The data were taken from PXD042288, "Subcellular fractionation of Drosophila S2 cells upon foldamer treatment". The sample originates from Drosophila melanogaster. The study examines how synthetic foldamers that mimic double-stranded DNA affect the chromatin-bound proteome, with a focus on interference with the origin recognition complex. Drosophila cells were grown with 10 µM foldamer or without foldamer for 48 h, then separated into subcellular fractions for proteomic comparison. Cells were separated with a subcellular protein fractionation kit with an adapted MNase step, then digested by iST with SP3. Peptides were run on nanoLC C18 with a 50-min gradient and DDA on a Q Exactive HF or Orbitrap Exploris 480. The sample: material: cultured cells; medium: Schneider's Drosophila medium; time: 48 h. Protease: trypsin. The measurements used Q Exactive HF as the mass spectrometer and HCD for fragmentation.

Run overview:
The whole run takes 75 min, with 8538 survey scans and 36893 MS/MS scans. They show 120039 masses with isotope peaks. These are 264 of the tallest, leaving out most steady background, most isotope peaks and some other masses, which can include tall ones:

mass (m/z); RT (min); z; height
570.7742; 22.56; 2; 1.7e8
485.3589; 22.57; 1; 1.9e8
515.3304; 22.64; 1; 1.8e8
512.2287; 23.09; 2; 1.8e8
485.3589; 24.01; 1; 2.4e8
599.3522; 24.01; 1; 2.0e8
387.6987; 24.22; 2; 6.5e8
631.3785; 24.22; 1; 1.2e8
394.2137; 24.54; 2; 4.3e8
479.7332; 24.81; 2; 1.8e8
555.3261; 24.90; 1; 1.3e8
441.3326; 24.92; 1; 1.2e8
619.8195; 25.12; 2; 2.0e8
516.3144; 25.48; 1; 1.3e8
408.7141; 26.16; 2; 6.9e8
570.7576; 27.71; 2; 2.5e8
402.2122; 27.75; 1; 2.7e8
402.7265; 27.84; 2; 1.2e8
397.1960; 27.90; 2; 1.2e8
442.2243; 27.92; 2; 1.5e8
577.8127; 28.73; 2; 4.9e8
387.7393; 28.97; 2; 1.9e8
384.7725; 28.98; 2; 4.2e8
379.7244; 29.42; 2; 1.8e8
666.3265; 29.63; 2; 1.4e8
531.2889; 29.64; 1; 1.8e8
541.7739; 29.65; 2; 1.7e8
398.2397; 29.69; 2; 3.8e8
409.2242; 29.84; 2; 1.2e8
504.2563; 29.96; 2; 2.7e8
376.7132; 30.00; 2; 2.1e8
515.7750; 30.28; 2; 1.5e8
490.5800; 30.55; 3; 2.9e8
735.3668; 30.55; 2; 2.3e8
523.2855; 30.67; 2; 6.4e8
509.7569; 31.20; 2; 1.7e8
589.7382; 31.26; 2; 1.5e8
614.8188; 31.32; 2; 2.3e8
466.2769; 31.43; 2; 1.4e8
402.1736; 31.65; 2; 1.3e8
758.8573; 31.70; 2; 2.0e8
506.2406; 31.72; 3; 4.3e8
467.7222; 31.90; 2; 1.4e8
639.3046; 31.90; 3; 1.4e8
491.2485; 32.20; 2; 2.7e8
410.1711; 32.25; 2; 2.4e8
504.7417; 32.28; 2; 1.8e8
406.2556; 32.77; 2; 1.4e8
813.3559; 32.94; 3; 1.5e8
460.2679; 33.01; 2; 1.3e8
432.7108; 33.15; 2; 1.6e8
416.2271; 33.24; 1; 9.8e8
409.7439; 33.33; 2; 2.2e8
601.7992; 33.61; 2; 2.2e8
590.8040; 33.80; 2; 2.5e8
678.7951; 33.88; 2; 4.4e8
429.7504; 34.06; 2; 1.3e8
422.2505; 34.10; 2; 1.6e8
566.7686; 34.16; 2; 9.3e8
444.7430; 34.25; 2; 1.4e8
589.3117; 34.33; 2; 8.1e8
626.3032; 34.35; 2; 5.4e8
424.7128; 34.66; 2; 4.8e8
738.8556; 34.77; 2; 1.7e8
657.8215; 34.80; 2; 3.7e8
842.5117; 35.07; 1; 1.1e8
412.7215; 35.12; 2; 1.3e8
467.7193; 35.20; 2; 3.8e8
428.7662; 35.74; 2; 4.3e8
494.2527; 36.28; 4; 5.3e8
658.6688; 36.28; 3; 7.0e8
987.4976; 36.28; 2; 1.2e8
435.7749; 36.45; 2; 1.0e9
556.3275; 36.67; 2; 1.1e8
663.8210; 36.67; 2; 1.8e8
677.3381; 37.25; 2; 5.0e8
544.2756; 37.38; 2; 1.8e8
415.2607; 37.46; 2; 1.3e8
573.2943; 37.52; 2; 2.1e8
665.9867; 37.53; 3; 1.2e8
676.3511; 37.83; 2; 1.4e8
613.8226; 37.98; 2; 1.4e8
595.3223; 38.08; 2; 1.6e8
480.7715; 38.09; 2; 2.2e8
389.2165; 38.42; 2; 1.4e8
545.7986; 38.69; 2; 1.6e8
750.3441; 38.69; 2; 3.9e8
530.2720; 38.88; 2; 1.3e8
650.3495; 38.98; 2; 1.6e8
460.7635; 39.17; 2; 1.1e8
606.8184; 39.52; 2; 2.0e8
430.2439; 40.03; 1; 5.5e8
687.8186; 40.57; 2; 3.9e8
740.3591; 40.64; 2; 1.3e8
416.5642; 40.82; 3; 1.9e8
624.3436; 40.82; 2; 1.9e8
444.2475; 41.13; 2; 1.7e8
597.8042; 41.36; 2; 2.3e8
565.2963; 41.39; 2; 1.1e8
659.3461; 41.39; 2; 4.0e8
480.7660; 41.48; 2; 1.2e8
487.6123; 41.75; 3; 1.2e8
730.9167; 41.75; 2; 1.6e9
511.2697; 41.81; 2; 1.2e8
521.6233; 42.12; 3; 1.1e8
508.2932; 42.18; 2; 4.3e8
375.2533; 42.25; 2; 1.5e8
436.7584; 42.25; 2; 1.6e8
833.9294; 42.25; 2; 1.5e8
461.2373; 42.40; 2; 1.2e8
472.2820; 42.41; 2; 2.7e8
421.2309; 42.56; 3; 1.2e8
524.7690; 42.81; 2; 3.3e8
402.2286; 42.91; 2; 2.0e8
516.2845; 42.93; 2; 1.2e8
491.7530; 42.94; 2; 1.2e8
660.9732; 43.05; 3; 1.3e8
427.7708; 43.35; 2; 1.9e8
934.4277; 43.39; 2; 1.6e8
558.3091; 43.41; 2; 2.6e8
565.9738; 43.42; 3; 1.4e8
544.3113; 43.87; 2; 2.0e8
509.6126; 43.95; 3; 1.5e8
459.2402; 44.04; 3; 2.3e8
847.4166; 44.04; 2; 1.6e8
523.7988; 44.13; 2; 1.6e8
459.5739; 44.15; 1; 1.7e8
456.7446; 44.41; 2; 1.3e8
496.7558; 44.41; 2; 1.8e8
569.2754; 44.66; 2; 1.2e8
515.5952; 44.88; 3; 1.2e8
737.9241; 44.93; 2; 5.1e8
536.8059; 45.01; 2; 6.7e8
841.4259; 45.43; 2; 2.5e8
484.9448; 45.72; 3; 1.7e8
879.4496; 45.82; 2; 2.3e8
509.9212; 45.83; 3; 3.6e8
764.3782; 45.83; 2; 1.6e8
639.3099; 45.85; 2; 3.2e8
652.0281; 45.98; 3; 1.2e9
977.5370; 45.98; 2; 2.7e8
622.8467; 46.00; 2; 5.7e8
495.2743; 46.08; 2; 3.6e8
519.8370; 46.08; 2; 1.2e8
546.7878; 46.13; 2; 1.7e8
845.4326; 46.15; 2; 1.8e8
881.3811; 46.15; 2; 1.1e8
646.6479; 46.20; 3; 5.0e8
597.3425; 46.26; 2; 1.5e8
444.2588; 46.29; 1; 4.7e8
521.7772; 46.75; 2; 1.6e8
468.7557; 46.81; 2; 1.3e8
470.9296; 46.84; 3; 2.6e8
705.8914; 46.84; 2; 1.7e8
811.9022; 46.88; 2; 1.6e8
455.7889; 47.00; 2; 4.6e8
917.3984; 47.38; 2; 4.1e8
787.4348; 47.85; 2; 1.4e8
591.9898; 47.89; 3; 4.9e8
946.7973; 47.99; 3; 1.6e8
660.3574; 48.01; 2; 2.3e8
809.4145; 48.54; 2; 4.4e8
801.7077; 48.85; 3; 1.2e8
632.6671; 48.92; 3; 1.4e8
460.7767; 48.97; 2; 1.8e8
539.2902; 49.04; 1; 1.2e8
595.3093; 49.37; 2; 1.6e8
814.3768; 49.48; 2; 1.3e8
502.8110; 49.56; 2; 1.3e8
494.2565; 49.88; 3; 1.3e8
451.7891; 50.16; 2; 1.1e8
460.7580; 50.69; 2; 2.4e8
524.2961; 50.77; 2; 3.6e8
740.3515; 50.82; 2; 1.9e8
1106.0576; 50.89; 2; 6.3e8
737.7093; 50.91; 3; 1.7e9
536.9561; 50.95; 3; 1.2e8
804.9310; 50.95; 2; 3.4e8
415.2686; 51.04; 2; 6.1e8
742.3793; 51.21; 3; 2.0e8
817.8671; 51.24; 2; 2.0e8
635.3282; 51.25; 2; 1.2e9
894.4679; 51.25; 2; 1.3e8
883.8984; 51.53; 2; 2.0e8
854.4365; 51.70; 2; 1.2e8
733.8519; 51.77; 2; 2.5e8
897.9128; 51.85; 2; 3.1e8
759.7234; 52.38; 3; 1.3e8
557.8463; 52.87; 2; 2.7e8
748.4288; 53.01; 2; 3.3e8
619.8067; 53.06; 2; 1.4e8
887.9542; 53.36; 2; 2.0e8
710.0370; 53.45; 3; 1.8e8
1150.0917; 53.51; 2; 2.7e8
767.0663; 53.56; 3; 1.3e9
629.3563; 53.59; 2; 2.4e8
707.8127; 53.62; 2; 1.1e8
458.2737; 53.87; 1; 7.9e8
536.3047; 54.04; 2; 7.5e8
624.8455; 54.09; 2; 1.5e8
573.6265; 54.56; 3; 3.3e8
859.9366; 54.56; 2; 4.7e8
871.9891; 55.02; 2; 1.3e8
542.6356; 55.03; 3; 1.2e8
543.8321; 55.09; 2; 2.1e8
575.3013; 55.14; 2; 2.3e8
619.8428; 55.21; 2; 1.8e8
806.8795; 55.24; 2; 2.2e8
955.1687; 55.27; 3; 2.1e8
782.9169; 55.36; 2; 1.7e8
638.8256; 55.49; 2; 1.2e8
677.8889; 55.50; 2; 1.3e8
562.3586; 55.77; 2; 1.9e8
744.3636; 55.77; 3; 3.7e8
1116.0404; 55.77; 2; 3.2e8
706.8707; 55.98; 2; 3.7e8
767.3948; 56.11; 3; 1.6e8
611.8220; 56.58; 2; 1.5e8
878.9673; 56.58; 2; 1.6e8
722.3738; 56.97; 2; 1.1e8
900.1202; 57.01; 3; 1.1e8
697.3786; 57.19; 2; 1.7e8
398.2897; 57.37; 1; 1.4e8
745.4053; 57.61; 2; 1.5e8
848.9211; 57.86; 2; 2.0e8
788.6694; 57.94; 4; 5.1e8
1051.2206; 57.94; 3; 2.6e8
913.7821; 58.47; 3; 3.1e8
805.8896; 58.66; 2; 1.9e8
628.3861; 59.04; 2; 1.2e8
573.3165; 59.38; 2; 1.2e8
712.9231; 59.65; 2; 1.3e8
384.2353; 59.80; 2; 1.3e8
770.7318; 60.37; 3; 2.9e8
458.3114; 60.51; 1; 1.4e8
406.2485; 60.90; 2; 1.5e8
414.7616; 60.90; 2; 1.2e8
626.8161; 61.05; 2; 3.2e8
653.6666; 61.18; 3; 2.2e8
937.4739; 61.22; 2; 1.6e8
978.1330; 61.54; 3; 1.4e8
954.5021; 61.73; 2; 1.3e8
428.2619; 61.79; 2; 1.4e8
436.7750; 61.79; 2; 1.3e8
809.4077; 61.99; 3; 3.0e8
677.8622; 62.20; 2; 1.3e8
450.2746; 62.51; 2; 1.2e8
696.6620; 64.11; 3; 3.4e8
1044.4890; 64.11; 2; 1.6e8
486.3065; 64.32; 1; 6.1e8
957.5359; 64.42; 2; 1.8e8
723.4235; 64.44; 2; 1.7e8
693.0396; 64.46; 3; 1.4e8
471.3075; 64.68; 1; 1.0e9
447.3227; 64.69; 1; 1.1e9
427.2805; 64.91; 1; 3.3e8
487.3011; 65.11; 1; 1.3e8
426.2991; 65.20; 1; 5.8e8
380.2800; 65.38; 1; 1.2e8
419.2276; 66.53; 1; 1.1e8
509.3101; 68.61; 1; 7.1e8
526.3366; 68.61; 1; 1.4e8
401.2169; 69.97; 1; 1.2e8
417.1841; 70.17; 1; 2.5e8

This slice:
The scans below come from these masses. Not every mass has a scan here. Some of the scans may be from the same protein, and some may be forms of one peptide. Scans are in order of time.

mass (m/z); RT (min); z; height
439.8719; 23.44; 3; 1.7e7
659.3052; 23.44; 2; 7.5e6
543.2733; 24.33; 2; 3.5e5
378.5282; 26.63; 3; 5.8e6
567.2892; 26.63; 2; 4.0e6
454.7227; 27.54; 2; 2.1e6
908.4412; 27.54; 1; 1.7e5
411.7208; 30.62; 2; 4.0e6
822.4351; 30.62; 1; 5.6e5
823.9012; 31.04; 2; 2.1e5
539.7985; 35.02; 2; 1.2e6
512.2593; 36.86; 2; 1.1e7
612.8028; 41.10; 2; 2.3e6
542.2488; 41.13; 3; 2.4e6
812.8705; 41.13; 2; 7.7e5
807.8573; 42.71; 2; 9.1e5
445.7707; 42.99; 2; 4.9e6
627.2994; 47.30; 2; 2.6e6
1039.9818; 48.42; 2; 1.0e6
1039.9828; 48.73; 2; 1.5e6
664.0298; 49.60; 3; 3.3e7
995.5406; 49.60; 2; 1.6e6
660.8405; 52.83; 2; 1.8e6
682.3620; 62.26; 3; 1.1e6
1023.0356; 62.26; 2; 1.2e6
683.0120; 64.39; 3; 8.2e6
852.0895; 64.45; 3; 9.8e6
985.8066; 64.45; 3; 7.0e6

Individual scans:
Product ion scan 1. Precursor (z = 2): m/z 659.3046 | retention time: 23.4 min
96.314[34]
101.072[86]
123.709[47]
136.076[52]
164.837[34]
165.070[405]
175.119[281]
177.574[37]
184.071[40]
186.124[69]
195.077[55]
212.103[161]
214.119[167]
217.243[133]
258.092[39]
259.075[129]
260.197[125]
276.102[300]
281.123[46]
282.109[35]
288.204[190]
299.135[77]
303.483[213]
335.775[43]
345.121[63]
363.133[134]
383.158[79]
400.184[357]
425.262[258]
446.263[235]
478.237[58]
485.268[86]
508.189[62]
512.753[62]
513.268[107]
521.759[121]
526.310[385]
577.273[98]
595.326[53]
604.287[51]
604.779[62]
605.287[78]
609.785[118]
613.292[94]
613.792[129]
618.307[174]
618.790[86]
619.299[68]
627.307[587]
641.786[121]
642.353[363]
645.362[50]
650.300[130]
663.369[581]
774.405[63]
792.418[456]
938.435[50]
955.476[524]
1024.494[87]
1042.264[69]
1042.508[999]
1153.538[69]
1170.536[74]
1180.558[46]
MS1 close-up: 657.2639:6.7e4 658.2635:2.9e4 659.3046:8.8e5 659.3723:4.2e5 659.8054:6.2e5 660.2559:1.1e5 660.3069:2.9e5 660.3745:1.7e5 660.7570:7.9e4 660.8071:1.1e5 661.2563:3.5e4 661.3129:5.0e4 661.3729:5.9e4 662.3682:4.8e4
Candidate: M(ox)QSYEHTHLR
How sure: very strong
Protein: Proteasome subunit beta type-1 (Prosbeta6, P40304)
Fragment annotation:
96.314[34] none
101.072[86] imm. Q
123.709[47] none
136.076[52] imm. Y
164.837[34] none
165.070[405] none
175.119[281] y1
177.574[37] none
184.071[40] none
186.124[69] none
195.077[55] none
212.103[161] b2-CH4SO
214.119[167] none
217.243[133] none
258.092[39] b2-H2O
259.075[129] b2-NH3
260.197[125] none
276.102[300] b2
281.123[46] none
282.109[35] none
288.204[190] y2
299.135[77] b3-CH4SO
303.483[213] none
335.775[43] none
345.121[63] b3-H2O
363.133[134] b3
383.158[79] none
400.184[357] none
425.262[258] y3
446.263[235] none
478.237[58] y7²⁺
485.268[86] none
508.189[62] b4-H2O
512.753[62] y8-H2O²⁺
513.268[107] none
521.759[121] y8²⁺
526.310[385] y4
577.273[98] y9-NH3²⁺
595.326[53] none
604.287[51] none
604.779[62] none
605.287[78] none
609.785[118] none
613.292[94] none
613.792[129] none
618.307[174] none
618.790[86] none
619.299[68] none
627.307[587] p-CH4SO²⁺
641.786[121] none
642.353[363] none
645.362[50] y5-H2O
650.300[130] p-H2O²⁺
663.369[581] y5
774.405[63] y6-H2O
792.418[456] y6
938.435[50] none
955.476[524] y7
1024.494[87] y8-H2O
1042.264[69] none
1042.508[999] y8
1153.538[69] y9-NH3
1170.536[74] none
1180.558[46] none

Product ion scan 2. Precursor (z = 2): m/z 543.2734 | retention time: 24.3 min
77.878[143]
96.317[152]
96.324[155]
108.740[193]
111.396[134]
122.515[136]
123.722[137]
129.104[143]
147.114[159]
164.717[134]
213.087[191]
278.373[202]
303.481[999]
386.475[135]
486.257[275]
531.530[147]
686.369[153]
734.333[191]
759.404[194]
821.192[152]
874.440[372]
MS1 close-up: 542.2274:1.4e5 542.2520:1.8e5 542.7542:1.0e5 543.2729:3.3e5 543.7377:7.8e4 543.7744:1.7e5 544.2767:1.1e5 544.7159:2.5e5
Candidate: unassigned

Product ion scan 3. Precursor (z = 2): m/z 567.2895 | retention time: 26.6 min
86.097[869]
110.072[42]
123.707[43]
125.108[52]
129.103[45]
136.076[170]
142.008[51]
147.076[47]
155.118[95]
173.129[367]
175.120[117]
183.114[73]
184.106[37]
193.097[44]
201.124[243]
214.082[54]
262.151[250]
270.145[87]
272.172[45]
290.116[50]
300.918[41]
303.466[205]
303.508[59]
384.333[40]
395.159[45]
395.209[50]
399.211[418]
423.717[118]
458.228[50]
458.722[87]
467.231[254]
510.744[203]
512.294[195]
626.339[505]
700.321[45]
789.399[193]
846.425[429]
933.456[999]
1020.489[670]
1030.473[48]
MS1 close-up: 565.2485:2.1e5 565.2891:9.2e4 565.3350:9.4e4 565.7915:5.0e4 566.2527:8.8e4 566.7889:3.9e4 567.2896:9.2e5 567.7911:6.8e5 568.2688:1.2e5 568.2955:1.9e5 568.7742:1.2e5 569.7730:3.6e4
Candidate: LSSGYNIHSR
How sure: very strong
Protein: Proteasome subunit beta type-1 (Prosbeta6, P40304)
Fragment annotation:
86.097[869] imm. L/I
110.072[42] imm. H
123.707[43] none
125.108[52] none
129.103[45] none
136.076[170] imm. Y
142.008[51] none
147.076[47] none
155.118[95] none
173.129[367] a2
175.120[117] y1
183.114[73] b2-H2O
184.106[37] none
193.097[44] none
201.124[243] b2
214.082[54] none
262.151[250] y2
270.145[87] b3-H2O
272.172[45] none
290.116[50] none
300.918[41] none
303.466[205] none
303.508[59] none
384.333[40] none
395.159[45] SSGY internal
395.209[50] y6²⁺
399.211[418] y3
423.717[118] y7²⁺
458.228[50] y8-H2O²⁺
458.722[87] y8-NH3²⁺
467.231[254] y8²⁺
510.744[203] y9²⁺
512.294[195] y4
626.339[505] y5
700.321[45] none
789.399[193] y6
846.425[429] y7
933.456[999] y8
1020.489[670] y9
1030.473[48] none

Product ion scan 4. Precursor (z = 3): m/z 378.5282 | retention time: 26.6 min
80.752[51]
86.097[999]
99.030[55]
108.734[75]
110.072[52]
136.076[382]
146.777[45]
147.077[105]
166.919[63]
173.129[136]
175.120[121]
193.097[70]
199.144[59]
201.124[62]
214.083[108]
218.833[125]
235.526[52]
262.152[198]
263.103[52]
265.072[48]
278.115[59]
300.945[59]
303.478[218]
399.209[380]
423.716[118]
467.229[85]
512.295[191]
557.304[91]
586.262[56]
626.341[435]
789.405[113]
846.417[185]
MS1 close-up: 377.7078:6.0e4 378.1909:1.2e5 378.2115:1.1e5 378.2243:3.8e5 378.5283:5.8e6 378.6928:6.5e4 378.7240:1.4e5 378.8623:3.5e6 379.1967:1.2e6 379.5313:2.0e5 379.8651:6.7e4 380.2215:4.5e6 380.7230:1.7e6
Same neutral mass as scan 3, at another charge and at about the same time. Recurring here: that scan's y2, y3, y4, y5, y6, y7, y7²⁺ and y8²⁺.
Candidate: LSSGYNIHSR
How sure: very strong
Protein: Proteasome subunit beta type-1 (Prosbeta6, P40304)
Fragment annotation:
80.752[51] none
86.097[999] imm. L/I
99.030[55] none
108.734[75] none
110.072[52] imm. H
136.076[382] imm. Y
146.777[45] none
147.077[105] none
166.919[63] none
173.129[136] a2
175.120[121] y1
193.097[70] none
199.144[59] none
201.124[62] b2
214.083[108] none
218.833[125] none
235.526[52] none
262.152[198] y2
263.103[52] none
265.072[48] none
278.115[59] YN internal
300.945[59] none
303.478[218] none
399.209[380] y3
423.716[118] y7²⁺
467.229[85] y8²⁺
512.295[191] y4
557.304[91] none
586.262[56] none
626.341[435] y5
789.405[113] y6
846.417[185] y7

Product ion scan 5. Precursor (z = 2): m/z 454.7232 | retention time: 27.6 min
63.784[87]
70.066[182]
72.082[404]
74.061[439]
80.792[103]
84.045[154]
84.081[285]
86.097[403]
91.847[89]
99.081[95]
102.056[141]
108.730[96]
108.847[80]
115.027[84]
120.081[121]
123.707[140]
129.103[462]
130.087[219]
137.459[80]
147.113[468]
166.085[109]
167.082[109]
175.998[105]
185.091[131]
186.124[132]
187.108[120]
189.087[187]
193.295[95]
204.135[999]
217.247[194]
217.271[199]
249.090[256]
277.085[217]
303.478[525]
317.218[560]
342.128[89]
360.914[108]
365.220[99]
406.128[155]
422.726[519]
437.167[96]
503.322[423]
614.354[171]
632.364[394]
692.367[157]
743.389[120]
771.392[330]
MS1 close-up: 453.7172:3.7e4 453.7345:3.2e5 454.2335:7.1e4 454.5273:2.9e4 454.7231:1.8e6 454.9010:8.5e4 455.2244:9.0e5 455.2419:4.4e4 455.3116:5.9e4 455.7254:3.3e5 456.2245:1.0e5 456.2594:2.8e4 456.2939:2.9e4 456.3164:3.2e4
Candidate: M(ox)EESVLGK
How sure: very strong
Protein: mitogen-activated protein kinase kinase (lic, Q9U983)
Fragment annotation:
63.784[87] none
70.066[182] none
72.082[404] imm. V
74.061[439] none
80.792[103] none
84.045[154] imm. E-H2O
84.081[285] imm. K-NH3
86.097[403] imm. L/I
91.847[89] none
99.081[95] none
102.056[141] imm. E
108.730[96] none
108.847[80] none
115.027[84] none
120.081[121] none
123.707[140] none
129.103[462] y1-H2O
130.087[219] y1-NH3
137.459[80] none
147.113[468] y1
166.085[109] none
167.082[109] none
175.998[105] none
185.091[131] none
186.124[132] y2-H2O
187.108[120] y2-NH3
189.087[187] none
193.295[95] none
204.135[999] y2
217.247[194] none
217.271[199] none
249.090[256] a2
277.085[217] b2
303.478[525] none
317.218[560] y3
342.128[89] b3-CH4SO
360.914[108] none
365.220[99] none
406.128[155] b3
422.726[519] p-CH4SO²⁺
437.167[96] none
503.322[423] y5
614.354[171] y6-H2O
632.364[394] y6
692.367[157] none
743.389[120] y7-H2O
771.392[330] none

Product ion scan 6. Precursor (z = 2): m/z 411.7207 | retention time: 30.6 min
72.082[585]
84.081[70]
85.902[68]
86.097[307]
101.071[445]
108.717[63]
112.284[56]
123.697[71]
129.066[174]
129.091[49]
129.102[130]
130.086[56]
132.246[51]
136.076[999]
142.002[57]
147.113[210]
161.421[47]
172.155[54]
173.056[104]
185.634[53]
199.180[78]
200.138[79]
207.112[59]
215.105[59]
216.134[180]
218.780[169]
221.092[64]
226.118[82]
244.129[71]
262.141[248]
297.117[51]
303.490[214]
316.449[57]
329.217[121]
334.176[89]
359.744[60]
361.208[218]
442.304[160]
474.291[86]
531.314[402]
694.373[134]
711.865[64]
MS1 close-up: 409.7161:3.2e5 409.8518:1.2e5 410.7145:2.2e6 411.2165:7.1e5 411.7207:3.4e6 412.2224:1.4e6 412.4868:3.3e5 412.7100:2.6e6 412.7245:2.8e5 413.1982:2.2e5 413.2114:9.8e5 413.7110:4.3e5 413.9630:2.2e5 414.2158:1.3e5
Candidate: GAYGIVDK
How sure: very strong
Protein: mitogen-activated protein kinase kinase (lic, Q9U983)
Fragment annotation:
72.082[585] imm. V
84.081[70] imm. K-NH3
85.902[68] none
86.097[307] imm. L/I
101.071[445] a2
108.717[63] none
112.284[56] none
123.697[71] none
129.066[174] b2
129.091[49] none
129.102[130] y1-H2O
130.086[56] y1-NH3
132.246[51] none
136.076[999] imm. Y
142.002[57] none
147.113[210] y1
161.421[47] none
172.155[54] none
173.056[104] none
185.634[53] none
199.180[78] none
200.138[79] none
207.112[59] none
215.105[59] VD internal
216.134[180] none
218.780[169] none
221.092[64] YG internal
226.118[82] none
244.129[71] y2-H2O
262.141[248] y2
297.117[51] none
303.490[214] none
316.449[57] none
329.217[121] none
334.176[89] YGI internal
359.744[60] none
361.208[218] y3
442.304[160] none
474.291[86] y4
531.314[402] y5
694.373[134] y6
711.865[64] none

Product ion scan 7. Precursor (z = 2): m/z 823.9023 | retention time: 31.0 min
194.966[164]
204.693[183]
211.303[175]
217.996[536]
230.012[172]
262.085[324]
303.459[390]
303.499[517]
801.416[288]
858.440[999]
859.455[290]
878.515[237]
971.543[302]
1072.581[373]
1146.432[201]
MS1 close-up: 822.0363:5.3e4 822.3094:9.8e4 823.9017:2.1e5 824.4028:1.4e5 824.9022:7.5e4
Candidate: NM(ox)ANQTLGPNTTNVR
How sure: strong
Protein: Nuclear pore complex protein Nup154 (Nup154, Q9V463)
Fragment annotation:
194.966[164] none
204.693[183] none
211.303[175] none
217.996[536] none
230.012[172] none
262.085[324] b2
303.459[390] none
303.499[517] none
801.416[288] y7
858.440[999] y8
859.455[290] none
878.515[237] none
971.543[302] y9
1072.581[373] y10
1146.432[201] none

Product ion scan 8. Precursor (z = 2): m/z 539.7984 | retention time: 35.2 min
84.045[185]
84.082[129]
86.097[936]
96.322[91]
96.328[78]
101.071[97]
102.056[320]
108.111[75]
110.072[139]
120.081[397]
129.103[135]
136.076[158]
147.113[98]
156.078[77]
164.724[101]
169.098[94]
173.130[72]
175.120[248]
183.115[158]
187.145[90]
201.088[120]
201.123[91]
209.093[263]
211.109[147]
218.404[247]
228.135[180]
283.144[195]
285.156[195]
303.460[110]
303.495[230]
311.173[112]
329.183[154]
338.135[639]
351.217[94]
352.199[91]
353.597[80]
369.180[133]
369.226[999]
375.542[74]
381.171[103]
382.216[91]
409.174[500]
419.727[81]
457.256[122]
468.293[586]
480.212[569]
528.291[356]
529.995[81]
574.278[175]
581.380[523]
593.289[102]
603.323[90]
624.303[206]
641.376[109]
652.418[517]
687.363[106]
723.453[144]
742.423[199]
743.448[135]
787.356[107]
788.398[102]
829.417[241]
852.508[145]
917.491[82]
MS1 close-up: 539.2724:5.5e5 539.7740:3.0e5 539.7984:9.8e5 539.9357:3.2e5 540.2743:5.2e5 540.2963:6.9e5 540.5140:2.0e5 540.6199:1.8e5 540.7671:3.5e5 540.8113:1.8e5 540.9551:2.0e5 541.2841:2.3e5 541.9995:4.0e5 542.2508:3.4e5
Candidate: EPEAAIVPPR
How sure: very strong
Protein: mitogen-activated protein kinase kinase (lic, Q9U983)
Fragment annotation:
84.045[185] imm. E-H2O
84.082[129] none
86.097[936] imm. L/I
96.322[91] none
96.328[78] none
101.071[97] none
102.056[320] a1
108.111[75] none
110.072[139] none
120.081[397] none
129.103[135] none
136.076[158] none
147.113[98] none
156.078[77] none
164.724[101] none
169.098[94] none
173.130[72] none
175.120[248] y1
183.115[158] none
187.145[90] none
201.088[120] EA internal
201.123[91] none
209.093[263] b2-H2O
211.109[147] none
218.404[247] none
228.135[180] none
283.144[195] none
285.156[195] none
303.460[110] none
303.495[230] none
311.173[112] none
329.183[154] none
338.135[639] b3-H2O
351.217[94] y3-H2O
352.199[91] y3-NH3
353.597[80] none
369.180[133] PEAA internal
369.226[999] y3
375.542[74] none
381.171[103] none
382.216[91] none
409.174[500] b4-H2O
419.727[81] none
457.256[122] none
468.293[586] y4
480.212[569] b5-H2O
528.291[356] none
529.995[81] none
574.278[175] none
581.380[523] y5
593.289[102] none
603.323[90] none
624.303[206] none
641.376[109] none
652.418[517] y6
687.363[106] none
723.453[144] y7
742.423[199] none
743.448[135] none
787.356[107] none
788.398[102] none
829.417[241] none
852.508[145] none
917.491[82] none

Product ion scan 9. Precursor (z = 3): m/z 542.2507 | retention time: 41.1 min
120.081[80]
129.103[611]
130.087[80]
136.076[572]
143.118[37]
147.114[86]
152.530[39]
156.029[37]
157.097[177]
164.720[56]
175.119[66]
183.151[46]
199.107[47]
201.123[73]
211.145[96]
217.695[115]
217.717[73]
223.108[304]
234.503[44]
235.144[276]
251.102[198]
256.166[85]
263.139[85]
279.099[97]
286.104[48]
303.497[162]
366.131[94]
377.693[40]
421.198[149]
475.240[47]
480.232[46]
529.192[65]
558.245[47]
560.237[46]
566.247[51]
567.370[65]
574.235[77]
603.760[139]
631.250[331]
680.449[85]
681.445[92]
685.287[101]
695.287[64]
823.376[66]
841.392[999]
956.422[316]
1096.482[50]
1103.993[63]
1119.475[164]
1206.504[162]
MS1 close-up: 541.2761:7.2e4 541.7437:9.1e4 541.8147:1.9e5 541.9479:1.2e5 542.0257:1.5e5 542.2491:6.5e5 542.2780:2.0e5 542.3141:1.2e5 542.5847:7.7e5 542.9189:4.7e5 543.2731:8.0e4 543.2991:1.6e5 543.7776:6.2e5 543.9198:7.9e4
Candidate: GVVYSYDPIGHC[+58.0055]EK
How sure: strong
Protein: Proteasome subunit beta type-1 (Prosbeta6, P40304)
Fragment annotation:
120.081[80] none
129.103[611] a2
130.087[80] y1-NH3
136.076[572] imm. Y
143.118[37] none
147.114[86] y1
152.530[39] none
156.029[37] none
157.097[177] b2
164.720[56] none
175.119[66] none
183.151[46] PI-CO internal
199.107[47] none
201.123[73] none
211.145[96] PI internal
217.695[115] none
217.717[73] none
223.108[304] YS-CO internal
234.503[44] none
235.144[276] VY-CO internal
251.102[198] YS internal
256.166[85] b3
263.139[85] VY internal
279.099[97] YD internal
286.104[48] none
303.497[162] none
366.131[94] SYD internal
377.693[40] none
421.198[149] y7²⁺
475.240[47] none
480.232[46] none
529.192[65] YSYD internal
558.245[47] none
560.237[46] y9²⁺
566.247[51] none
567.370[65] none
574.235[77] y4
603.760[139] y10²⁺
631.250[331] y5
680.449[85] none
681.445[92] none
685.287[101] y11²⁺
695.287[64] PIGHC[+58.0055]E internal
823.376[66] y7-H2O
841.392[999] y7
956.422[316] y8
1096.482[50] none
1103.993[63] none
1119.475[164] y9
1206.504[162] y10

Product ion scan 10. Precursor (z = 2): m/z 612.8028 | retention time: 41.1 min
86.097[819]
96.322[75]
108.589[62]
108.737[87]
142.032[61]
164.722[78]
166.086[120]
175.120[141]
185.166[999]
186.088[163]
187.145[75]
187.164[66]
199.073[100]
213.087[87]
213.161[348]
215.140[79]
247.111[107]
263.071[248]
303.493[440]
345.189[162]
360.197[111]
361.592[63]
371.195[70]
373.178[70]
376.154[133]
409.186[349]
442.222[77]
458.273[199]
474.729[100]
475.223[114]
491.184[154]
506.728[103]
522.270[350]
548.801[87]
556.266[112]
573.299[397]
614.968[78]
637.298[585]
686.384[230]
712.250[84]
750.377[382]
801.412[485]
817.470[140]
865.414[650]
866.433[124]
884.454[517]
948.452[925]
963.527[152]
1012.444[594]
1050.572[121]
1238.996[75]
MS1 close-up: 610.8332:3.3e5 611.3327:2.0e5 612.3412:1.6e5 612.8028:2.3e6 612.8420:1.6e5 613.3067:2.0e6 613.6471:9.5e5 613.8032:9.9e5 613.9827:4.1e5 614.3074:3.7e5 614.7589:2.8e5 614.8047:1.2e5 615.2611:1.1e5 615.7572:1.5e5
Candidate: LVM(ox)DLDISM(ox)R
How sure: very strong
Protein: mitogen-activated protein kinase kinase (lic, Q9U983)
Fragment annotation:
86.097[819] imm. L/I
96.322[75] none
108.589[62] none
108.737[87] none
142.032[61] none
164.722[78] none
166.086[120] none
175.120[141] y1
185.166[999] a2
186.088[163] none
187.145[75] none
187.164[66] none
199.073[100] none
213.087[87] none
213.161[348] b2
215.140[79] none
247.111[107] VM(ox) internal
263.071[248] M(ox)D internal
303.493[440] none
345.189[162] y3-CH4SO
360.197[111] b3
361.592[63] none
371.195[70] none
373.178[70] none
376.154[133] M(ox)DL internal
409.186[349] y3
442.222[77] none
458.273[199] y4-CH4SO
474.729[100] y8-CH4SO²⁺
475.223[114] b4
491.184[154] M(ox)DLD internal
506.728[103] y8²⁺
522.270[350] y4
548.801[87] none
556.266[112] y9²⁺
573.299[397] y5-CH4SO
614.968[78] none
637.298[585] y5
686.384[230] y6-CH4SO
712.250[84] none
750.377[382] y6
801.412[485] y7-CH4SO
817.470[140] none
865.414[650] y7
866.433[124] none
884.454[517] none
948.452[925] y8-CH4SO
963.527[152] none
1012.444[594] y8
1050.572[121] none
1238.996[75] none

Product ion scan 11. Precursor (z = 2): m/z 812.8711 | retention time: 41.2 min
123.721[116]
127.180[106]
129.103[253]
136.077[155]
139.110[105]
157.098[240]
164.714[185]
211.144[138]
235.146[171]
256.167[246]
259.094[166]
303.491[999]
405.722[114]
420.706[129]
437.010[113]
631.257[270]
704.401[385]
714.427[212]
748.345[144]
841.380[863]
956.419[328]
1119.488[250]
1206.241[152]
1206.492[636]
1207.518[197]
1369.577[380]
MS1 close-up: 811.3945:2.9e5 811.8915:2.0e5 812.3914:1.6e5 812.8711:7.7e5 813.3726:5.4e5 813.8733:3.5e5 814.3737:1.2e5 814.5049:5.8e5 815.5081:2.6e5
The same neutral mass as scan 9, at another charge and at about the same time. Recurring here: that scan's b2, b3, y5, y7, y8, y9 and y10.
Candidate: GVVYSYDPIGHC[+58.0055]EK
How sure: strong
Protein: Proteasome subunit beta type-1 (Prosbeta6, P40304)
Fragment annotation:
123.721[116] none
127.180[106] none
129.103[253] a2
136.077[155] imm. Y
139.110[105] none
157.098[240] b2
164.714[185] none
211.144[138] PI internal
235.146[171] none
256.167[246] b3
259.094[166] none
303.491[999] none
405.722[114] none
420.706[129] none
437.010[113] none
631.257[270] y5
704.401[385] none
714.427[212] none
748.345[144] none
841.380[863] y7
956.419[328] y8
1119.488[250] y9
1206.241[152] none
1206.492[636] y10
1207.518[197] none
1369.577[380] y11

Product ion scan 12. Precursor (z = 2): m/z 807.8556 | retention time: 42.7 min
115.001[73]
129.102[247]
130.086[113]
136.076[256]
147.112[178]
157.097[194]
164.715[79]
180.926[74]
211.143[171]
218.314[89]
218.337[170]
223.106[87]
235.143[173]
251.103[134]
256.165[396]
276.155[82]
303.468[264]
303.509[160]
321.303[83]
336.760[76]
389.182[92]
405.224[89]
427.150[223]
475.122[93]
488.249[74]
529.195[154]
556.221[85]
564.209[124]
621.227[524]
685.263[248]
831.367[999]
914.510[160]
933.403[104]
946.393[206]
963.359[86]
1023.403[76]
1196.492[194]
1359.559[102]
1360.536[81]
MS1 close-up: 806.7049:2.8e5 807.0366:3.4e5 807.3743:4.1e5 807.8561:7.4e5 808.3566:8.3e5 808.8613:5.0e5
Candidate: GVVYSYDPIGHC[+47.9847]EK
How sure: weak
Protein: Proteasome subunit beta type-1 (Prosbeta6, P40304), if the peptide is right
Fragment annotation:
115.001[73] none
129.102[247] a2
130.086[113] y1-NH3
136.076[256] imm. Y
147.112[178] y1
157.097[194] b2
164.715[79] none
180.926[74] none
211.143[171] PI internal
218.314[89] none
218.337[170] none
223.106[87] YS-CO internal
235.143[173] none
251.103[134] YS internal
256.165[396] b3
276.155[82] y2
303.468[264] none
303.509[160] none
321.303[83] none
336.760[76] none
389.182[92] none
405.224[89] PIGH internal
427.150[223] y3
475.122[93] GHC[+47.9847]E internal
488.249[74] b5-H2O
529.195[154] YSYD internal
556.221[85] PIGHC[+47.9847] internal
564.209[124] y4
621.227[524] y5
685.263[248] PIGHC[+47.9847]E internal
831.367[999] y7
914.510[160] none
933.403[104] none
946.393[206] y8
963.359[86] none
1023.403[76] none
1196.492[194] y10
1359.559[102] y11
1360.536[81] none

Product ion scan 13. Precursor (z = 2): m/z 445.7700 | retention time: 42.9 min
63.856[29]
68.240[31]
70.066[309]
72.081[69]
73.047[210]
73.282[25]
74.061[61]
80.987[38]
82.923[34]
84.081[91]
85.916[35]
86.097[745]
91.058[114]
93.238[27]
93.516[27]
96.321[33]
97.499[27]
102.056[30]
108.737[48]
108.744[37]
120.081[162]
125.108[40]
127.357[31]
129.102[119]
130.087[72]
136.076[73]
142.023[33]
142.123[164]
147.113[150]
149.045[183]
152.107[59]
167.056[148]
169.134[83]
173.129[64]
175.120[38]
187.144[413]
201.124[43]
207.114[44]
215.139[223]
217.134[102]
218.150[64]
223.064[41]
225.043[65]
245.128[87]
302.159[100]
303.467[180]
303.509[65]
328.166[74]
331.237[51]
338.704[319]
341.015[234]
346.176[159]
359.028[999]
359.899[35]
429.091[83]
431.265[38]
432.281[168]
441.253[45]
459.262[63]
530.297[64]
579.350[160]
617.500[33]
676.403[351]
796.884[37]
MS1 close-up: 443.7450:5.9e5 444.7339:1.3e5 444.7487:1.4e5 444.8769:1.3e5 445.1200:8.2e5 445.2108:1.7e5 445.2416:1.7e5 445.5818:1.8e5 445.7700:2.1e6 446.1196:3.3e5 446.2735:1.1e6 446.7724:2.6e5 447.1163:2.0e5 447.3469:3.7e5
Candidate: LTPFTIAK
How sure: very strong
Protein: mitogen-activated protein kinase kinase (lic, Q9U983)
Fragment annotation:
63.856[29] none
68.240[31] none
70.066[309] imm. P
72.081[69] none
73.047[210] none
73.282[25] none
74.061[61] imm. T
80.987[38] none
82.923[34] none
84.081[91] imm. K-NH3
85.916[35] none
86.097[745] imm. L/I
91.058[114] none
93.238[27] none
93.516[27] none
96.321[33] none
97.499[27] none
102.056[30] none
108.737[48] none
108.744[37] none
120.081[162] imm. F
125.108[40] none
127.357[31] none
129.102[119] y1-H2O
130.087[72] y1-NH3
136.076[73] none
142.023[33] none
142.123[164] none
147.113[150] y1
149.045[183] none
152.107[59] none
167.056[148] none
169.134[83] none
173.129[64] none
175.120[38] none
187.144[413] a2
201.124[43] y2-NH3
207.114[44] none
215.139[223] b2
217.134[102] PF-CO internal
218.150[64] y2
223.064[41] none
225.043[65] none
245.128[87] PF internal
302.159[100] none
303.467[180] none
303.509[65] none
328.166[74] TPF-H2O internal
331.237[51] y3
338.704[319] y6²⁺
341.015[234] none
346.176[159] TPF internal
359.028[999] none
359.899[35] none
429.091[83] none
431.265[38] a4
432.281[168] y4
441.253[45] b4-H2O
459.262[63] b4
530.297[64] PFTIA internal
579.350[160] y5
617.500[33] none
676.403[351] y6
796.884[37] none

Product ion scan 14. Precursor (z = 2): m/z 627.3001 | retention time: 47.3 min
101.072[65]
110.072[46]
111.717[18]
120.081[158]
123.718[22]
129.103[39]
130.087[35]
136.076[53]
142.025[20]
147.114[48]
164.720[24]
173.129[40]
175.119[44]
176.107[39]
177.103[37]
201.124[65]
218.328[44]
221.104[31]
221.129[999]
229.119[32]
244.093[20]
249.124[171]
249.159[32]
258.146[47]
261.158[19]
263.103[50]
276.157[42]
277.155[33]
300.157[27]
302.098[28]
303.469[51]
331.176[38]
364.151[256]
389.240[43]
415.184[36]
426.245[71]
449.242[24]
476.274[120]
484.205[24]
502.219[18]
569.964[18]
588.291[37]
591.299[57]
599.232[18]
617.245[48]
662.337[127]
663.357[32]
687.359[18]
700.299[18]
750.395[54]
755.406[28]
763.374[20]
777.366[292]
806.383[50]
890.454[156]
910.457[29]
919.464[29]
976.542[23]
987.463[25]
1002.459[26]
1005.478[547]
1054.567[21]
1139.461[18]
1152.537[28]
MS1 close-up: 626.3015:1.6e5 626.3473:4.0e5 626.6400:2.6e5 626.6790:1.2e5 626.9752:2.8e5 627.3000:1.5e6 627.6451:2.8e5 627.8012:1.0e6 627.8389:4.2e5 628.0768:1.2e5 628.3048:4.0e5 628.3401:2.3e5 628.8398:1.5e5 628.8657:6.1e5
Candidate: TFDIDADSLEK
How sure: very strong
Protein: mitogen-activated protein kinase kinase (lic, Q9U983)
Fragment annotation:
101.072[65] none
110.072[46] none
111.717[18] none
120.081[158] imm. F
123.718[22] none
129.103[39] y1-H2O
130.087[35] y1-NH3
136.076[53] none
142.025[20] none
147.114[48] y1
164.720[24] none
173.129[40] SL-CO internal
175.119[44] none
176.107[39] none
177.103[37] none
201.124[65] SL internal
218.328[44] none
221.104[31] none
221.129[999] a2
229.119[32] DI internal
244.093[20] none
249.124[171] b2
249.159[32] none
258.146[47] y2-H2O
261.158[19] none
263.103[50] FD internal
276.157[42] y2
277.155[33] none
300.157[27] IDA internal
302.098[28] DAD internal
303.469[51] none
331.176[38] none
364.151[256] b3
389.240[43] y3
415.184[36] DIDA internal
426.245[71] none
449.242[24] none
476.274[120] y4
484.205[24] none
502.219[18] none
569.964[18] none
588.291[37] none
591.299[57] y5
599.232[18] none
617.245[48] none
662.337[127] y6
663.357[32] none
687.359[18] none
700.299[18] none
750.395[54] none
755.406[28] none
763.374[20] none
777.366[292] y7
806.383[50] none
890.454[156] y8
910.457[29] none
919.464[29] none
976.542[23] none
987.463[25] y9-H2O
1002.459[26] none
1005.478[547] y9
1054.567[21] none
1139.461[18] none
1152.537[28] y10

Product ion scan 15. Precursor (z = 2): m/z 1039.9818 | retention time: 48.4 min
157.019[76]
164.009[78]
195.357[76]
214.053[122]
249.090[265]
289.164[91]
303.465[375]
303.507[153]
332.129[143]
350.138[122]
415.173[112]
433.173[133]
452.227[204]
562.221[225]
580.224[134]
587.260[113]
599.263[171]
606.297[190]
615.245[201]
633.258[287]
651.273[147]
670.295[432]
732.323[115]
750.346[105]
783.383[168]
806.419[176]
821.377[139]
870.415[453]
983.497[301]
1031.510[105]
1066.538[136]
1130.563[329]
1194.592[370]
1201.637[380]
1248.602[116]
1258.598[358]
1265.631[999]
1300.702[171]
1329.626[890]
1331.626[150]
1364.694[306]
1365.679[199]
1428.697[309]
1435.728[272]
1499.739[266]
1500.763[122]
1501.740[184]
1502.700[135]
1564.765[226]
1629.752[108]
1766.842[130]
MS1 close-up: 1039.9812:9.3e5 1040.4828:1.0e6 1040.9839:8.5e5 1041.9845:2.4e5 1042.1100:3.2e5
Candidate: TM(ox)TTEAVAQM(diox)LSIAMYNR
How sure: moderate
Close rivals: TM(ox)TTEAVAQMLSIAM(diox)YNR, very weak
Too few site-determining ions to place the modification firmly.
Protein: Proteasome subunit beta type-1 (Prosbeta6, P40304)
Fragment annotation under the best match:
157.019[76] none
164.009[78] none
195.357[76] none
214.053[122] none
249.090[265] b2
289.164[91] y2
303.465[375] none
303.507[153] none
332.129[143] b3-H2O
350.138[122] b3
415.173[112] none
433.173[133] b4-H2O
452.227[204] y3
562.221[225] b5-H2O
580.224[134] b5
587.260[113] none
599.263[171] none
606.297[190] none
615.245[201] none
633.258[287] b6-H2O
651.273[147] b6
670.295[432] none
732.323[115] b7-H2O
750.346[105] b7
783.383[168] none
806.419[176] none
821.377[139] b8
870.415[453] none
983.497[301] none
1031.510[105] none
1066.538[136] none
1130.563[329] none
1194.592[370] none
1201.637[380] none
1248.602[116] none
1258.598[358] y10
1265.631[999] none
1300.702[171] none
1329.626[890] y11
1331.626[150] none
1364.694[306] none
1365.679[199] none
1428.697[309] y12
1435.728[272] none
1499.739[266] y13
1500.763[122] none
1501.740[184] none
1502.700[135] none
1564.765[226] none
1629.752[108] none
1766.842[130] none

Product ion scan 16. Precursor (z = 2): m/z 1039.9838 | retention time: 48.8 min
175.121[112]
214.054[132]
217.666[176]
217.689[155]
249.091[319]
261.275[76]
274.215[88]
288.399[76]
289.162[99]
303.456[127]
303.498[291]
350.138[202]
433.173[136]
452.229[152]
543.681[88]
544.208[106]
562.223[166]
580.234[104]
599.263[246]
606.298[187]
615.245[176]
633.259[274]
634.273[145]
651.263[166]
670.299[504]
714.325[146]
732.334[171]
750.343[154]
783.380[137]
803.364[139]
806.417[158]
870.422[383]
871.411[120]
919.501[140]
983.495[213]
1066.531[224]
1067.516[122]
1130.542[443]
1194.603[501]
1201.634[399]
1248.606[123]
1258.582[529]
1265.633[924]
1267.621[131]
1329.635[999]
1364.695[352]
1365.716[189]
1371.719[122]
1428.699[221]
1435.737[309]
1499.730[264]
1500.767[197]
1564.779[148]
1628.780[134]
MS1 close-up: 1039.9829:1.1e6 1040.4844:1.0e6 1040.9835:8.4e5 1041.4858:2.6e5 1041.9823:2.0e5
Candidate: TM(ox)TTEAVAQMLSIAM(diox)YNR
How sure: moderate
Close rivals: TM(ox)TTEAVAQM(diox)LSIAMYNR, very weak
Too few site-determining ions to place the modification firmly.
Protein: Proteasome subunit beta type-1 (Prosbeta6, P40304)
Fragment annotation under the best match:
175.121[112] y1
214.054[132] none
217.666[176] none
217.689[155] none
249.091[319] b2
261.275[76] none
274.215[88] none
288.399[76] none
289.162[99] y2
303.456[127] none
303.498[291] none
350.138[202] b3
433.173[136] b4-H2O
452.229[152] y3
543.681[88] none
544.208[106] none
562.223[166] b5-H2O
580.234[104] b5
599.263[246] none
606.298[187] none
615.245[176] y4
633.259[274] b6-H2O
634.273[145] none
651.263[166] b6
670.299[504] none
714.325[146] none
732.334[171] b7-H2O
750.343[154] b7
783.380[137] none
803.364[139] b8-H2O
806.417[158] none
870.422[383] none
871.411[120] none
919.501[140] none
983.495[213] none
1066.531[224] none
1067.516[122] none
1130.542[443] y9
1194.603[501] none
1201.634[399] none
1248.606[123] none
1258.582[529] y10
1265.633[924] none
1267.621[131] none
1329.635[999] y11
1364.695[352] none
1365.716[189] none
1371.719[122] none
1428.699[221] y12
1435.737[309] none
1499.730[264] y13
1500.767[197] none
1564.779[148] none
1628.780[134] y14

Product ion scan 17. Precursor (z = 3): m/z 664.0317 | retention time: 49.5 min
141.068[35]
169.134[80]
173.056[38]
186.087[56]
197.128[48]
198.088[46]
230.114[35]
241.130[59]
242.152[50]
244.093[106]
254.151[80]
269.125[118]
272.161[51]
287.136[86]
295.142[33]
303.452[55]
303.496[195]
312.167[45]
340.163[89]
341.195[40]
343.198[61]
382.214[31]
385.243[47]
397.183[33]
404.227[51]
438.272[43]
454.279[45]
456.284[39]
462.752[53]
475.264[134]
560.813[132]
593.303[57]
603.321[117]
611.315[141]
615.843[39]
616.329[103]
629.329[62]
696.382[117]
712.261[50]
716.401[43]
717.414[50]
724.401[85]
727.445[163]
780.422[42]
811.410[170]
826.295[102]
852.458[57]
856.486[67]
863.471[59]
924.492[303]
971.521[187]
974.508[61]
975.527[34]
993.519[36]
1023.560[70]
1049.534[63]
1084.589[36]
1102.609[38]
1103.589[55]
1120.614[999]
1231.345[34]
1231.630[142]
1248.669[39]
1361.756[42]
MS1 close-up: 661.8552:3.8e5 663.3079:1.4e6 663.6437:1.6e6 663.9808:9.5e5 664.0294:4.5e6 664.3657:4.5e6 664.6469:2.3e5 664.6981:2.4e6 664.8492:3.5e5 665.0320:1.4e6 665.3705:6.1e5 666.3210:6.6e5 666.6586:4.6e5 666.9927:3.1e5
Candidate: AGGTAGTLLQPVLDNQIGHK
How sure: very strong
Protein: Proteasome subunit beta type-1 (Prosbeta6, P40304)
Fragment annotation:
141.068[35] none
169.134[80] PV-CO internal
173.056[38] none
186.087[56] b3
197.128[48] PV internal
198.088[46] none
230.114[35] GTA internal
241.130[59] none
242.152[50] LQ internal
244.093[106] none
254.151[80] GTL-H2O internal
269.125[118] b4-H2O
272.161[51] GTL internal
287.136[86] b4
295.142[33] none
303.452[55] none
303.496[195] none
312.167[45] none
340.163[89] b5-H2O
341.195[40] y3
343.198[61] AGTL internal
382.214[31] none
385.243[47] GTLL internal
397.183[33] b6-H2O
404.227[51] none
438.272[43] LQPV internal
454.279[45] y4
456.284[39] TLLQ internal
462.752[53] y8²⁺
475.264[134] none
560.813[132] y10²⁺
593.303[57] none
603.321[117] none
611.315[141] b8-H2O
615.843[39] y11-H2O²⁺
616.329[103] y11-NH3²⁺
629.329[62] b8
696.382[117] y6
712.261[50] none
716.401[43] none
717.414[50] none
724.401[85] b9-H2O
727.445[163] none
780.422[42] none
811.410[170] y7
826.295[102] none
852.458[57] b10-H2O
856.486[67] none
863.471[59] none
924.492[303] y8
971.521[187] none
974.508[61] none
975.527[34] none
993.519[36] none
1023.560[70] y9
1049.534[63] none
1084.589[36] none
1102.609[38] y10-H2O
1103.589[55] y10-NH3
1120.614[999] y10
1231.345[34] none
1231.630[142] none
1248.669[39] y11
1361.756[42] y12

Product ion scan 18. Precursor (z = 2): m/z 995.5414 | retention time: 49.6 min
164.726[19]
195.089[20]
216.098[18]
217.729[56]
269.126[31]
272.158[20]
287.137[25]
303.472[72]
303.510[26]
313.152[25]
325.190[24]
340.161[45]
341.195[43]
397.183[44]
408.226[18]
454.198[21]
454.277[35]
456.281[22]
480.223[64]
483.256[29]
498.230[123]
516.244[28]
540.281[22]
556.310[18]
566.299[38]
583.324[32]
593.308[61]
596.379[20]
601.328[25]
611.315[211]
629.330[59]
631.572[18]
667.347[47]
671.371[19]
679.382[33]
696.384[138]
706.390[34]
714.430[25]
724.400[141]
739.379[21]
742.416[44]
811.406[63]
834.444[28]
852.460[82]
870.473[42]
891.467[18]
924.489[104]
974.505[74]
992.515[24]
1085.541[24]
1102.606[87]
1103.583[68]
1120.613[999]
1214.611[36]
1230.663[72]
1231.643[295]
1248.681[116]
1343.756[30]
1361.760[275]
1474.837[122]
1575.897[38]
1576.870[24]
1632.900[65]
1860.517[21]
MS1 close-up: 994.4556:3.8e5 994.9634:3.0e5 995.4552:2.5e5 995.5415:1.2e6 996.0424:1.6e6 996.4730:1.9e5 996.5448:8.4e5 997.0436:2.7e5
The same neutral mass as scan 17, in a different charge state and at about the same time. The peaks in common include scan 17's y3, y4, y6, y7, y8, y10, y11 and y12.
Candidate: AGGTAGTLLQPVLDNQIGHK
How sure: very strong
Protein: Proteasome subunit beta type-1 (Prosbeta6, P40304)
Fragment annotation:
164.726[19] none
195.089[20] GH internal
216.098[18] GGT internal
217.729[56] none
269.126[31] b4-H2O
272.158[20] none
287.137[25] b4
303.472[72] none
303.510[26] none
313.152[25] none
325.190[24] QPV internal
340.161[45] b5-H2O
341.195[43] y3
397.183[44] b6-H2O
408.226[18] none
454.198[21] none
454.277[35] y4
456.281[22] TLLQ internal
480.223[64] none
483.256[29] none
498.230[123] b7-H2O
516.244[28] b7
540.281[22] none
556.310[18] none
566.299[38] none
583.324[32] none
593.308[61] none
596.379[20] none
601.328[25] none
611.315[211] b8-H2O
629.330[59] b8
631.572[18] none
667.347[47] PVLDNQ internal
671.371[19] none
679.382[33] none
696.384[138] y6
706.390[34] none
714.430[25] none
724.400[141] b9-H2O
739.379[21] none
742.416[44] b9
811.406[63] y7
834.444[28] none
852.460[82] b10-H2O
870.473[42] b10
891.467[18] none
924.489[104] y8
974.505[74] none
992.515[24] none
1085.541[24] none
1102.606[87] y10-H2O
1103.583[68] y10-NH3
1120.613[999] y10
1214.611[36] none
1230.663[72] y11-H2O
1231.643[295] y11-NH3
1248.681[116] y11
1343.756[30] y12-H2O
1361.760[275] y12
1474.837[122] y13
1575.897[38] y14
1576.870[24] none
1632.900[65] y15
1860.517[21] none

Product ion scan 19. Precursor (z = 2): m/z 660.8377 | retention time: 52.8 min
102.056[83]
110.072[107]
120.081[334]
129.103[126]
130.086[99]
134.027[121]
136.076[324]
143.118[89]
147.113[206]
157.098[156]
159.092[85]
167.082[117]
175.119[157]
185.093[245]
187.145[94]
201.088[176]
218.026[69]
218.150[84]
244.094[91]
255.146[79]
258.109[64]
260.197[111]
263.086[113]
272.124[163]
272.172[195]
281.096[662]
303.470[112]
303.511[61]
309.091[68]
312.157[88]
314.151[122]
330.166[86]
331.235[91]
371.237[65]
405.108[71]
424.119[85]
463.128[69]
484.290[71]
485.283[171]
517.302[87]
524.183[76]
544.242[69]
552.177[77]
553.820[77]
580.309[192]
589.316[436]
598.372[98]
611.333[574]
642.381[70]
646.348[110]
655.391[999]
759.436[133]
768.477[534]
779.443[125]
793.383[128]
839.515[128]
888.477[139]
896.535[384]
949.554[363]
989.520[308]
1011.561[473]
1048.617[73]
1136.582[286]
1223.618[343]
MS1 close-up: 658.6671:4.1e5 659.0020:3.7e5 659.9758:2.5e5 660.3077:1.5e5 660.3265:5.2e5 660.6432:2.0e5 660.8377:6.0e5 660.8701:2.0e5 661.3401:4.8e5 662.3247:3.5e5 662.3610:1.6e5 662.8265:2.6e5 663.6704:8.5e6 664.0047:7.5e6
Candidate: PSFTEIEQELK
How sure: very strong
Protein: LD11307p (Dmel\CG8545, A1Z909)
Fragment annotation:
102.056[83] imm. E
110.072[107] none
120.081[334] imm. F
129.103[126] y1-H2O
130.086[99] y1-NH3
134.027[121] none
136.076[324] none
143.118[89] none
147.113[206] y1
157.098[156] a2
159.092[85] none
167.082[117] b2-H2O
175.119[157] none
185.093[245] b2
187.145[94] none
201.088[176] none
218.026[69] none
218.150[84] none
244.094[91] none
255.146[79] none
258.109[64] none
260.197[111] y2
263.086[113] none
272.124[163] none
272.172[195] none
281.096[662] none
303.470[112] none
303.511[61] none
309.091[68] none
312.157[88] none
314.151[122] b3-H2O
330.166[86] none
331.235[91] none
371.237[65] none
405.108[71] none
424.119[85] none
463.128[69] none
484.290[71] none
485.283[171] none
517.302[87] y4
524.183[76] none
544.242[69] b5-H2O
552.177[77] none
553.820[77] none
580.309[192] none
589.316[436] none
598.372[98] none
611.333[574] none
642.381[70] none
646.348[110] y5
655.391[999] none
759.436[133] y6
768.477[534] none
779.443[125] none
793.383[128] none
839.515[128] none
888.477[139] y7
896.535[384] none
949.554[363] none
989.520[308] y8
1011.561[473] none
1048.617[73] none
1136.582[286] y9
1223.618[343] y10

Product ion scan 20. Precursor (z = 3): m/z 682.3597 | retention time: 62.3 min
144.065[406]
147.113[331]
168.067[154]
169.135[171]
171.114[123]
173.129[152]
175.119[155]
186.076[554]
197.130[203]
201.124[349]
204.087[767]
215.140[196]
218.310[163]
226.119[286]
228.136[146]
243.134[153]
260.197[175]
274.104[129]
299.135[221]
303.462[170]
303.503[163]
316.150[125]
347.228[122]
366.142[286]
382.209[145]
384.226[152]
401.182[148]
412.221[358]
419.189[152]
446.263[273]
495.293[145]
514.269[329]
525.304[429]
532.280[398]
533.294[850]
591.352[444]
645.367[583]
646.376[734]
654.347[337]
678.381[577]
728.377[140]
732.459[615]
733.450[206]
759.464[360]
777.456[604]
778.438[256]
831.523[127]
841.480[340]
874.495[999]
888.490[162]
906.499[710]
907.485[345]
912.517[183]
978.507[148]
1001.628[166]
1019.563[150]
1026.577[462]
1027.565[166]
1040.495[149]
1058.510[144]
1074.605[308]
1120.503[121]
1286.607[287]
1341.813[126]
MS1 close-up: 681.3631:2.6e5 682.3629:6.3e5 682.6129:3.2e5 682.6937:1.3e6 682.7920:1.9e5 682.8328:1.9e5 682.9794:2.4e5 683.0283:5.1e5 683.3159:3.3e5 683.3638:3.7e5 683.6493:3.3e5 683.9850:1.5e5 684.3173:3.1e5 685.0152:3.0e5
Candidate: PSNLLETSESLDLLSGEIK
How sure: very strong
Protein: LD30122p (Vap33, Q9W4N8)
Fragment annotation:
144.065[406] none
147.113[331] y1
168.067[154] none
169.135[171] none
171.114[123] none
173.129[152] none
175.119[155] none
186.076[554] none
197.130[203] none
201.124[349] none
204.087[767] none
215.140[196] none
218.310[163] none
226.119[286] none
228.136[146] none
243.134[153] none
260.197[175] y2
274.104[129] SGE internal
299.135[221] b3
303.462[170] none
303.503[163] none
316.150[125] SLD internal
347.228[122] none
366.142[286] none
382.209[145] none
384.226[152] a4
401.182[148] none
412.221[358] b4
419.189[152] none
446.263[273] y4
495.293[145] none
514.269[329] none
525.304[429] b5
532.280[398] none
533.294[850] y5
591.352[444] none
645.367[583] none
646.376[734] y6
654.347[337] b6
678.381[577] none
728.377[140] none
732.459[615] none
733.450[206] none
759.464[360] y7
777.456[604] none
778.438[256] none
831.523[127] none
841.480[340] none
874.495[999] y8
888.490[162] none
906.499[710] none
907.485[345] none
912.517[183] none
978.507[148] none
1001.628[166] none
1019.563[150] none
1026.577[462] none
1027.565[166] none
1040.495[149] b10-H2O
1058.510[144] b10
1074.605[308] y10
1120.503[121] none
1286.607[287] b12
1341.813[126] none

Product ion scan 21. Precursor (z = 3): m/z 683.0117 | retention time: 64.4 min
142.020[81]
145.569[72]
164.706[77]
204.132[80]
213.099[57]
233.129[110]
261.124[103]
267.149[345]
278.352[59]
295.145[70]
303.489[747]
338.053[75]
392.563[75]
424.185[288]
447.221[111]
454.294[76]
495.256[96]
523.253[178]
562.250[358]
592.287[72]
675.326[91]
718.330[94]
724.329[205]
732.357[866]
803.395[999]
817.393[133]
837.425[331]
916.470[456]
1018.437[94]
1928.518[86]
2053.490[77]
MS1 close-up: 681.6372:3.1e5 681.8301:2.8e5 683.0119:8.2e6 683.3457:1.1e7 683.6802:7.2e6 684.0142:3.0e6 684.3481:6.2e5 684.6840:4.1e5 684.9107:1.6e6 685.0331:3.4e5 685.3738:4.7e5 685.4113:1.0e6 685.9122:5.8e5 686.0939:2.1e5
Candidate: FFPYYVSNILAGIDNEGK
How sure: very strong
Protein: Proteasome subunit beta type-1 (Prosbeta6, P40304)
Fragment annotation:
142.020[81] none
145.569[72] none
164.706[77] none
204.132[80] y2
213.099[57] none
233.129[110] PY-CO internal
261.124[103] PY internal
267.149[345] a2
278.352[59] none
295.145[70] b2
303.489[747] none
338.053[75] none
392.563[75] none
424.185[288] PYY internal
447.221[111] y4
454.294[76] none
495.256[96] none
523.253[178] PYYV internal
562.250[358] y5
592.287[72] none
675.326[91] y6
718.330[94] b5
724.329[205] PYYVSN internal
732.357[866] y7
803.395[999] y8
817.393[133] b6
837.425[331] none
916.470[456] y9
1018.437[94] none
1928.518[86] none
2053.490[77] none

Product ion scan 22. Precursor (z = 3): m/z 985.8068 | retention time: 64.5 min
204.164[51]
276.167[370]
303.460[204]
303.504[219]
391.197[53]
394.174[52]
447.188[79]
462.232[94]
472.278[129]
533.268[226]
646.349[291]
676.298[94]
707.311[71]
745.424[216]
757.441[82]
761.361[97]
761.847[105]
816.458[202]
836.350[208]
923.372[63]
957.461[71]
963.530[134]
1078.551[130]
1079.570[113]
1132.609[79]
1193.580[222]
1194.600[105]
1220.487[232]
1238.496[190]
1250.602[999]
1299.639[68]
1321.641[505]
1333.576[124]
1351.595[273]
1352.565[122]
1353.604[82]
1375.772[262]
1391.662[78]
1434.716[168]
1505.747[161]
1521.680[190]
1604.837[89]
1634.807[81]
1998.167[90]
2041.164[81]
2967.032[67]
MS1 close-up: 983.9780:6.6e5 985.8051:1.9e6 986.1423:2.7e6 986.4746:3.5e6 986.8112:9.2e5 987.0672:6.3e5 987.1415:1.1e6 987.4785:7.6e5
Candidate: PDFSPYESNGGSIVAIAGDDFAVIAADTR
How sure: very strong
Protein: Proteasome subunit beta type-1 (Prosbeta6, P40304)
Fragment annotation:
204.164[51] none
276.167[370] y2
303.460[204] none
303.504[219] none
391.197[53] y3
394.174[52] none
447.188[79] b4
462.232[94] y4
472.278[129] none
533.268[226] y5
646.349[291] y6
676.298[94] none
707.311[71] b6
745.424[216] y7
757.441[82] none
761.361[97] none
761.847[105] none
816.458[202] y8
836.350[208] b7
923.372[63] b8
957.461[71] none
963.530[134] y9
1078.551[130] y10
1079.570[113] none
1132.609[79] none
1193.580[222] y11
1194.600[105] none
1220.487[232] b12-H2O
1238.496[190] b12
1250.602[999] y12
1299.639[68] none
1321.641[505] y13
1333.576[124] b13-H2O
1351.595[273] b13
1352.565[122] none
1353.604[82] none
1375.772[262] none
1391.662[78] none
1434.716[168] y14
1505.747[161] y15
1521.680[190] b15
1604.837[89] y16
1634.807[81] none
1998.167[90] none
2041.164[81] none
2967.032[67] none

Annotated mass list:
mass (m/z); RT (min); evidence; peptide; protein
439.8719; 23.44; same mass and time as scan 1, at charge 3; M(ox)QSYEHTHLR; Prosbeta6
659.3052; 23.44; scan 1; M(ox)QSYEHTHLR; Prosbeta6
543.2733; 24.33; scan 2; unknown; -
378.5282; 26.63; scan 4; LSSGYNIHSR; Prosbeta6
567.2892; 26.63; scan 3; LSSGYNIHSR; Prosbeta6
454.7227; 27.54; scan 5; M(ox)EESVLGK; lic
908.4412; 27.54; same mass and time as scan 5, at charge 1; M(ox)EESVLGK; lic
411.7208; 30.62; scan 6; GAYGIVDK; lic
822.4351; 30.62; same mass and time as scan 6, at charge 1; GAYGIVDK; lic
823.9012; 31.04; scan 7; NM(ox)ANQTLGPNTTNVR; Nup154
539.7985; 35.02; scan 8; EPEAAIVPPR; lic
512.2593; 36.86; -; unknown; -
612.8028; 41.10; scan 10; LVM(ox)DLDISM(ox)R; lic
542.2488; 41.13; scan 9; GVVYSYDPIGHC[+58.0055]EK; Prosbeta6
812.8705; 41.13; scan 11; GVVYSYDPIGHC[+58.0055]EK; Prosbeta6
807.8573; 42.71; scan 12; GVVYSYDPIGHC[+47.9847]EK (only a guess); Prosbeta6, if the peptide is right
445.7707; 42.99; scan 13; LTPFTIAK; lic
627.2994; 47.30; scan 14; TFDIDADSLEK; lic
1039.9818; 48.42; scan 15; TM(ox)TTEAVAQM(diox)LSIAMYNR (site uncertain); Prosbeta6
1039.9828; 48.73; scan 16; TM(ox)TTEAVAQMLSIAM(diox)YNR (site uncertain); Prosbeta6
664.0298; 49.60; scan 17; AGGTAGTLLQPVLDNQIGHK; Prosbeta6
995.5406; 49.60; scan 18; AGGTAGTLLQPVLDNQIGHK; Prosbeta6
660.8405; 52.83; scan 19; PSFTEIEQELK; LD11307p (A1Z909)
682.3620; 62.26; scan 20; PSNLLETSESLDLLSGEIK; Vap33
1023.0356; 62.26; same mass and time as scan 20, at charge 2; PSNLLETSESLDLLSGEIK; Vap33
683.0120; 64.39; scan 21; FFPYYVSNILAGIDNEGK; Prosbeta6
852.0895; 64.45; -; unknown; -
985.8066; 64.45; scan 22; PDFSPYESNGGSIVAIAGDDFAVIAADTR; Prosbeta6

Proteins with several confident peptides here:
- Scans 1, 3, 4, 9, 11, 15, 16, 17, 18, 21 and 22: 7 peptides of Proteasome subunit beta type-1 (Prosbeta6, P40304). These scans cover residues 20-58, 92-119, 121-152 and 157-176 of its 235 residues. Scan 12 may belong here too.
- Scans 5, 6, 8, 10, 13 and 14: 6 peptides of mitogen-activated protein kinase kinase (lic, Q9U983). These scans cover residues 7-24, 38-48, 55-62, 89-98 and 143-150 of its 335 residues.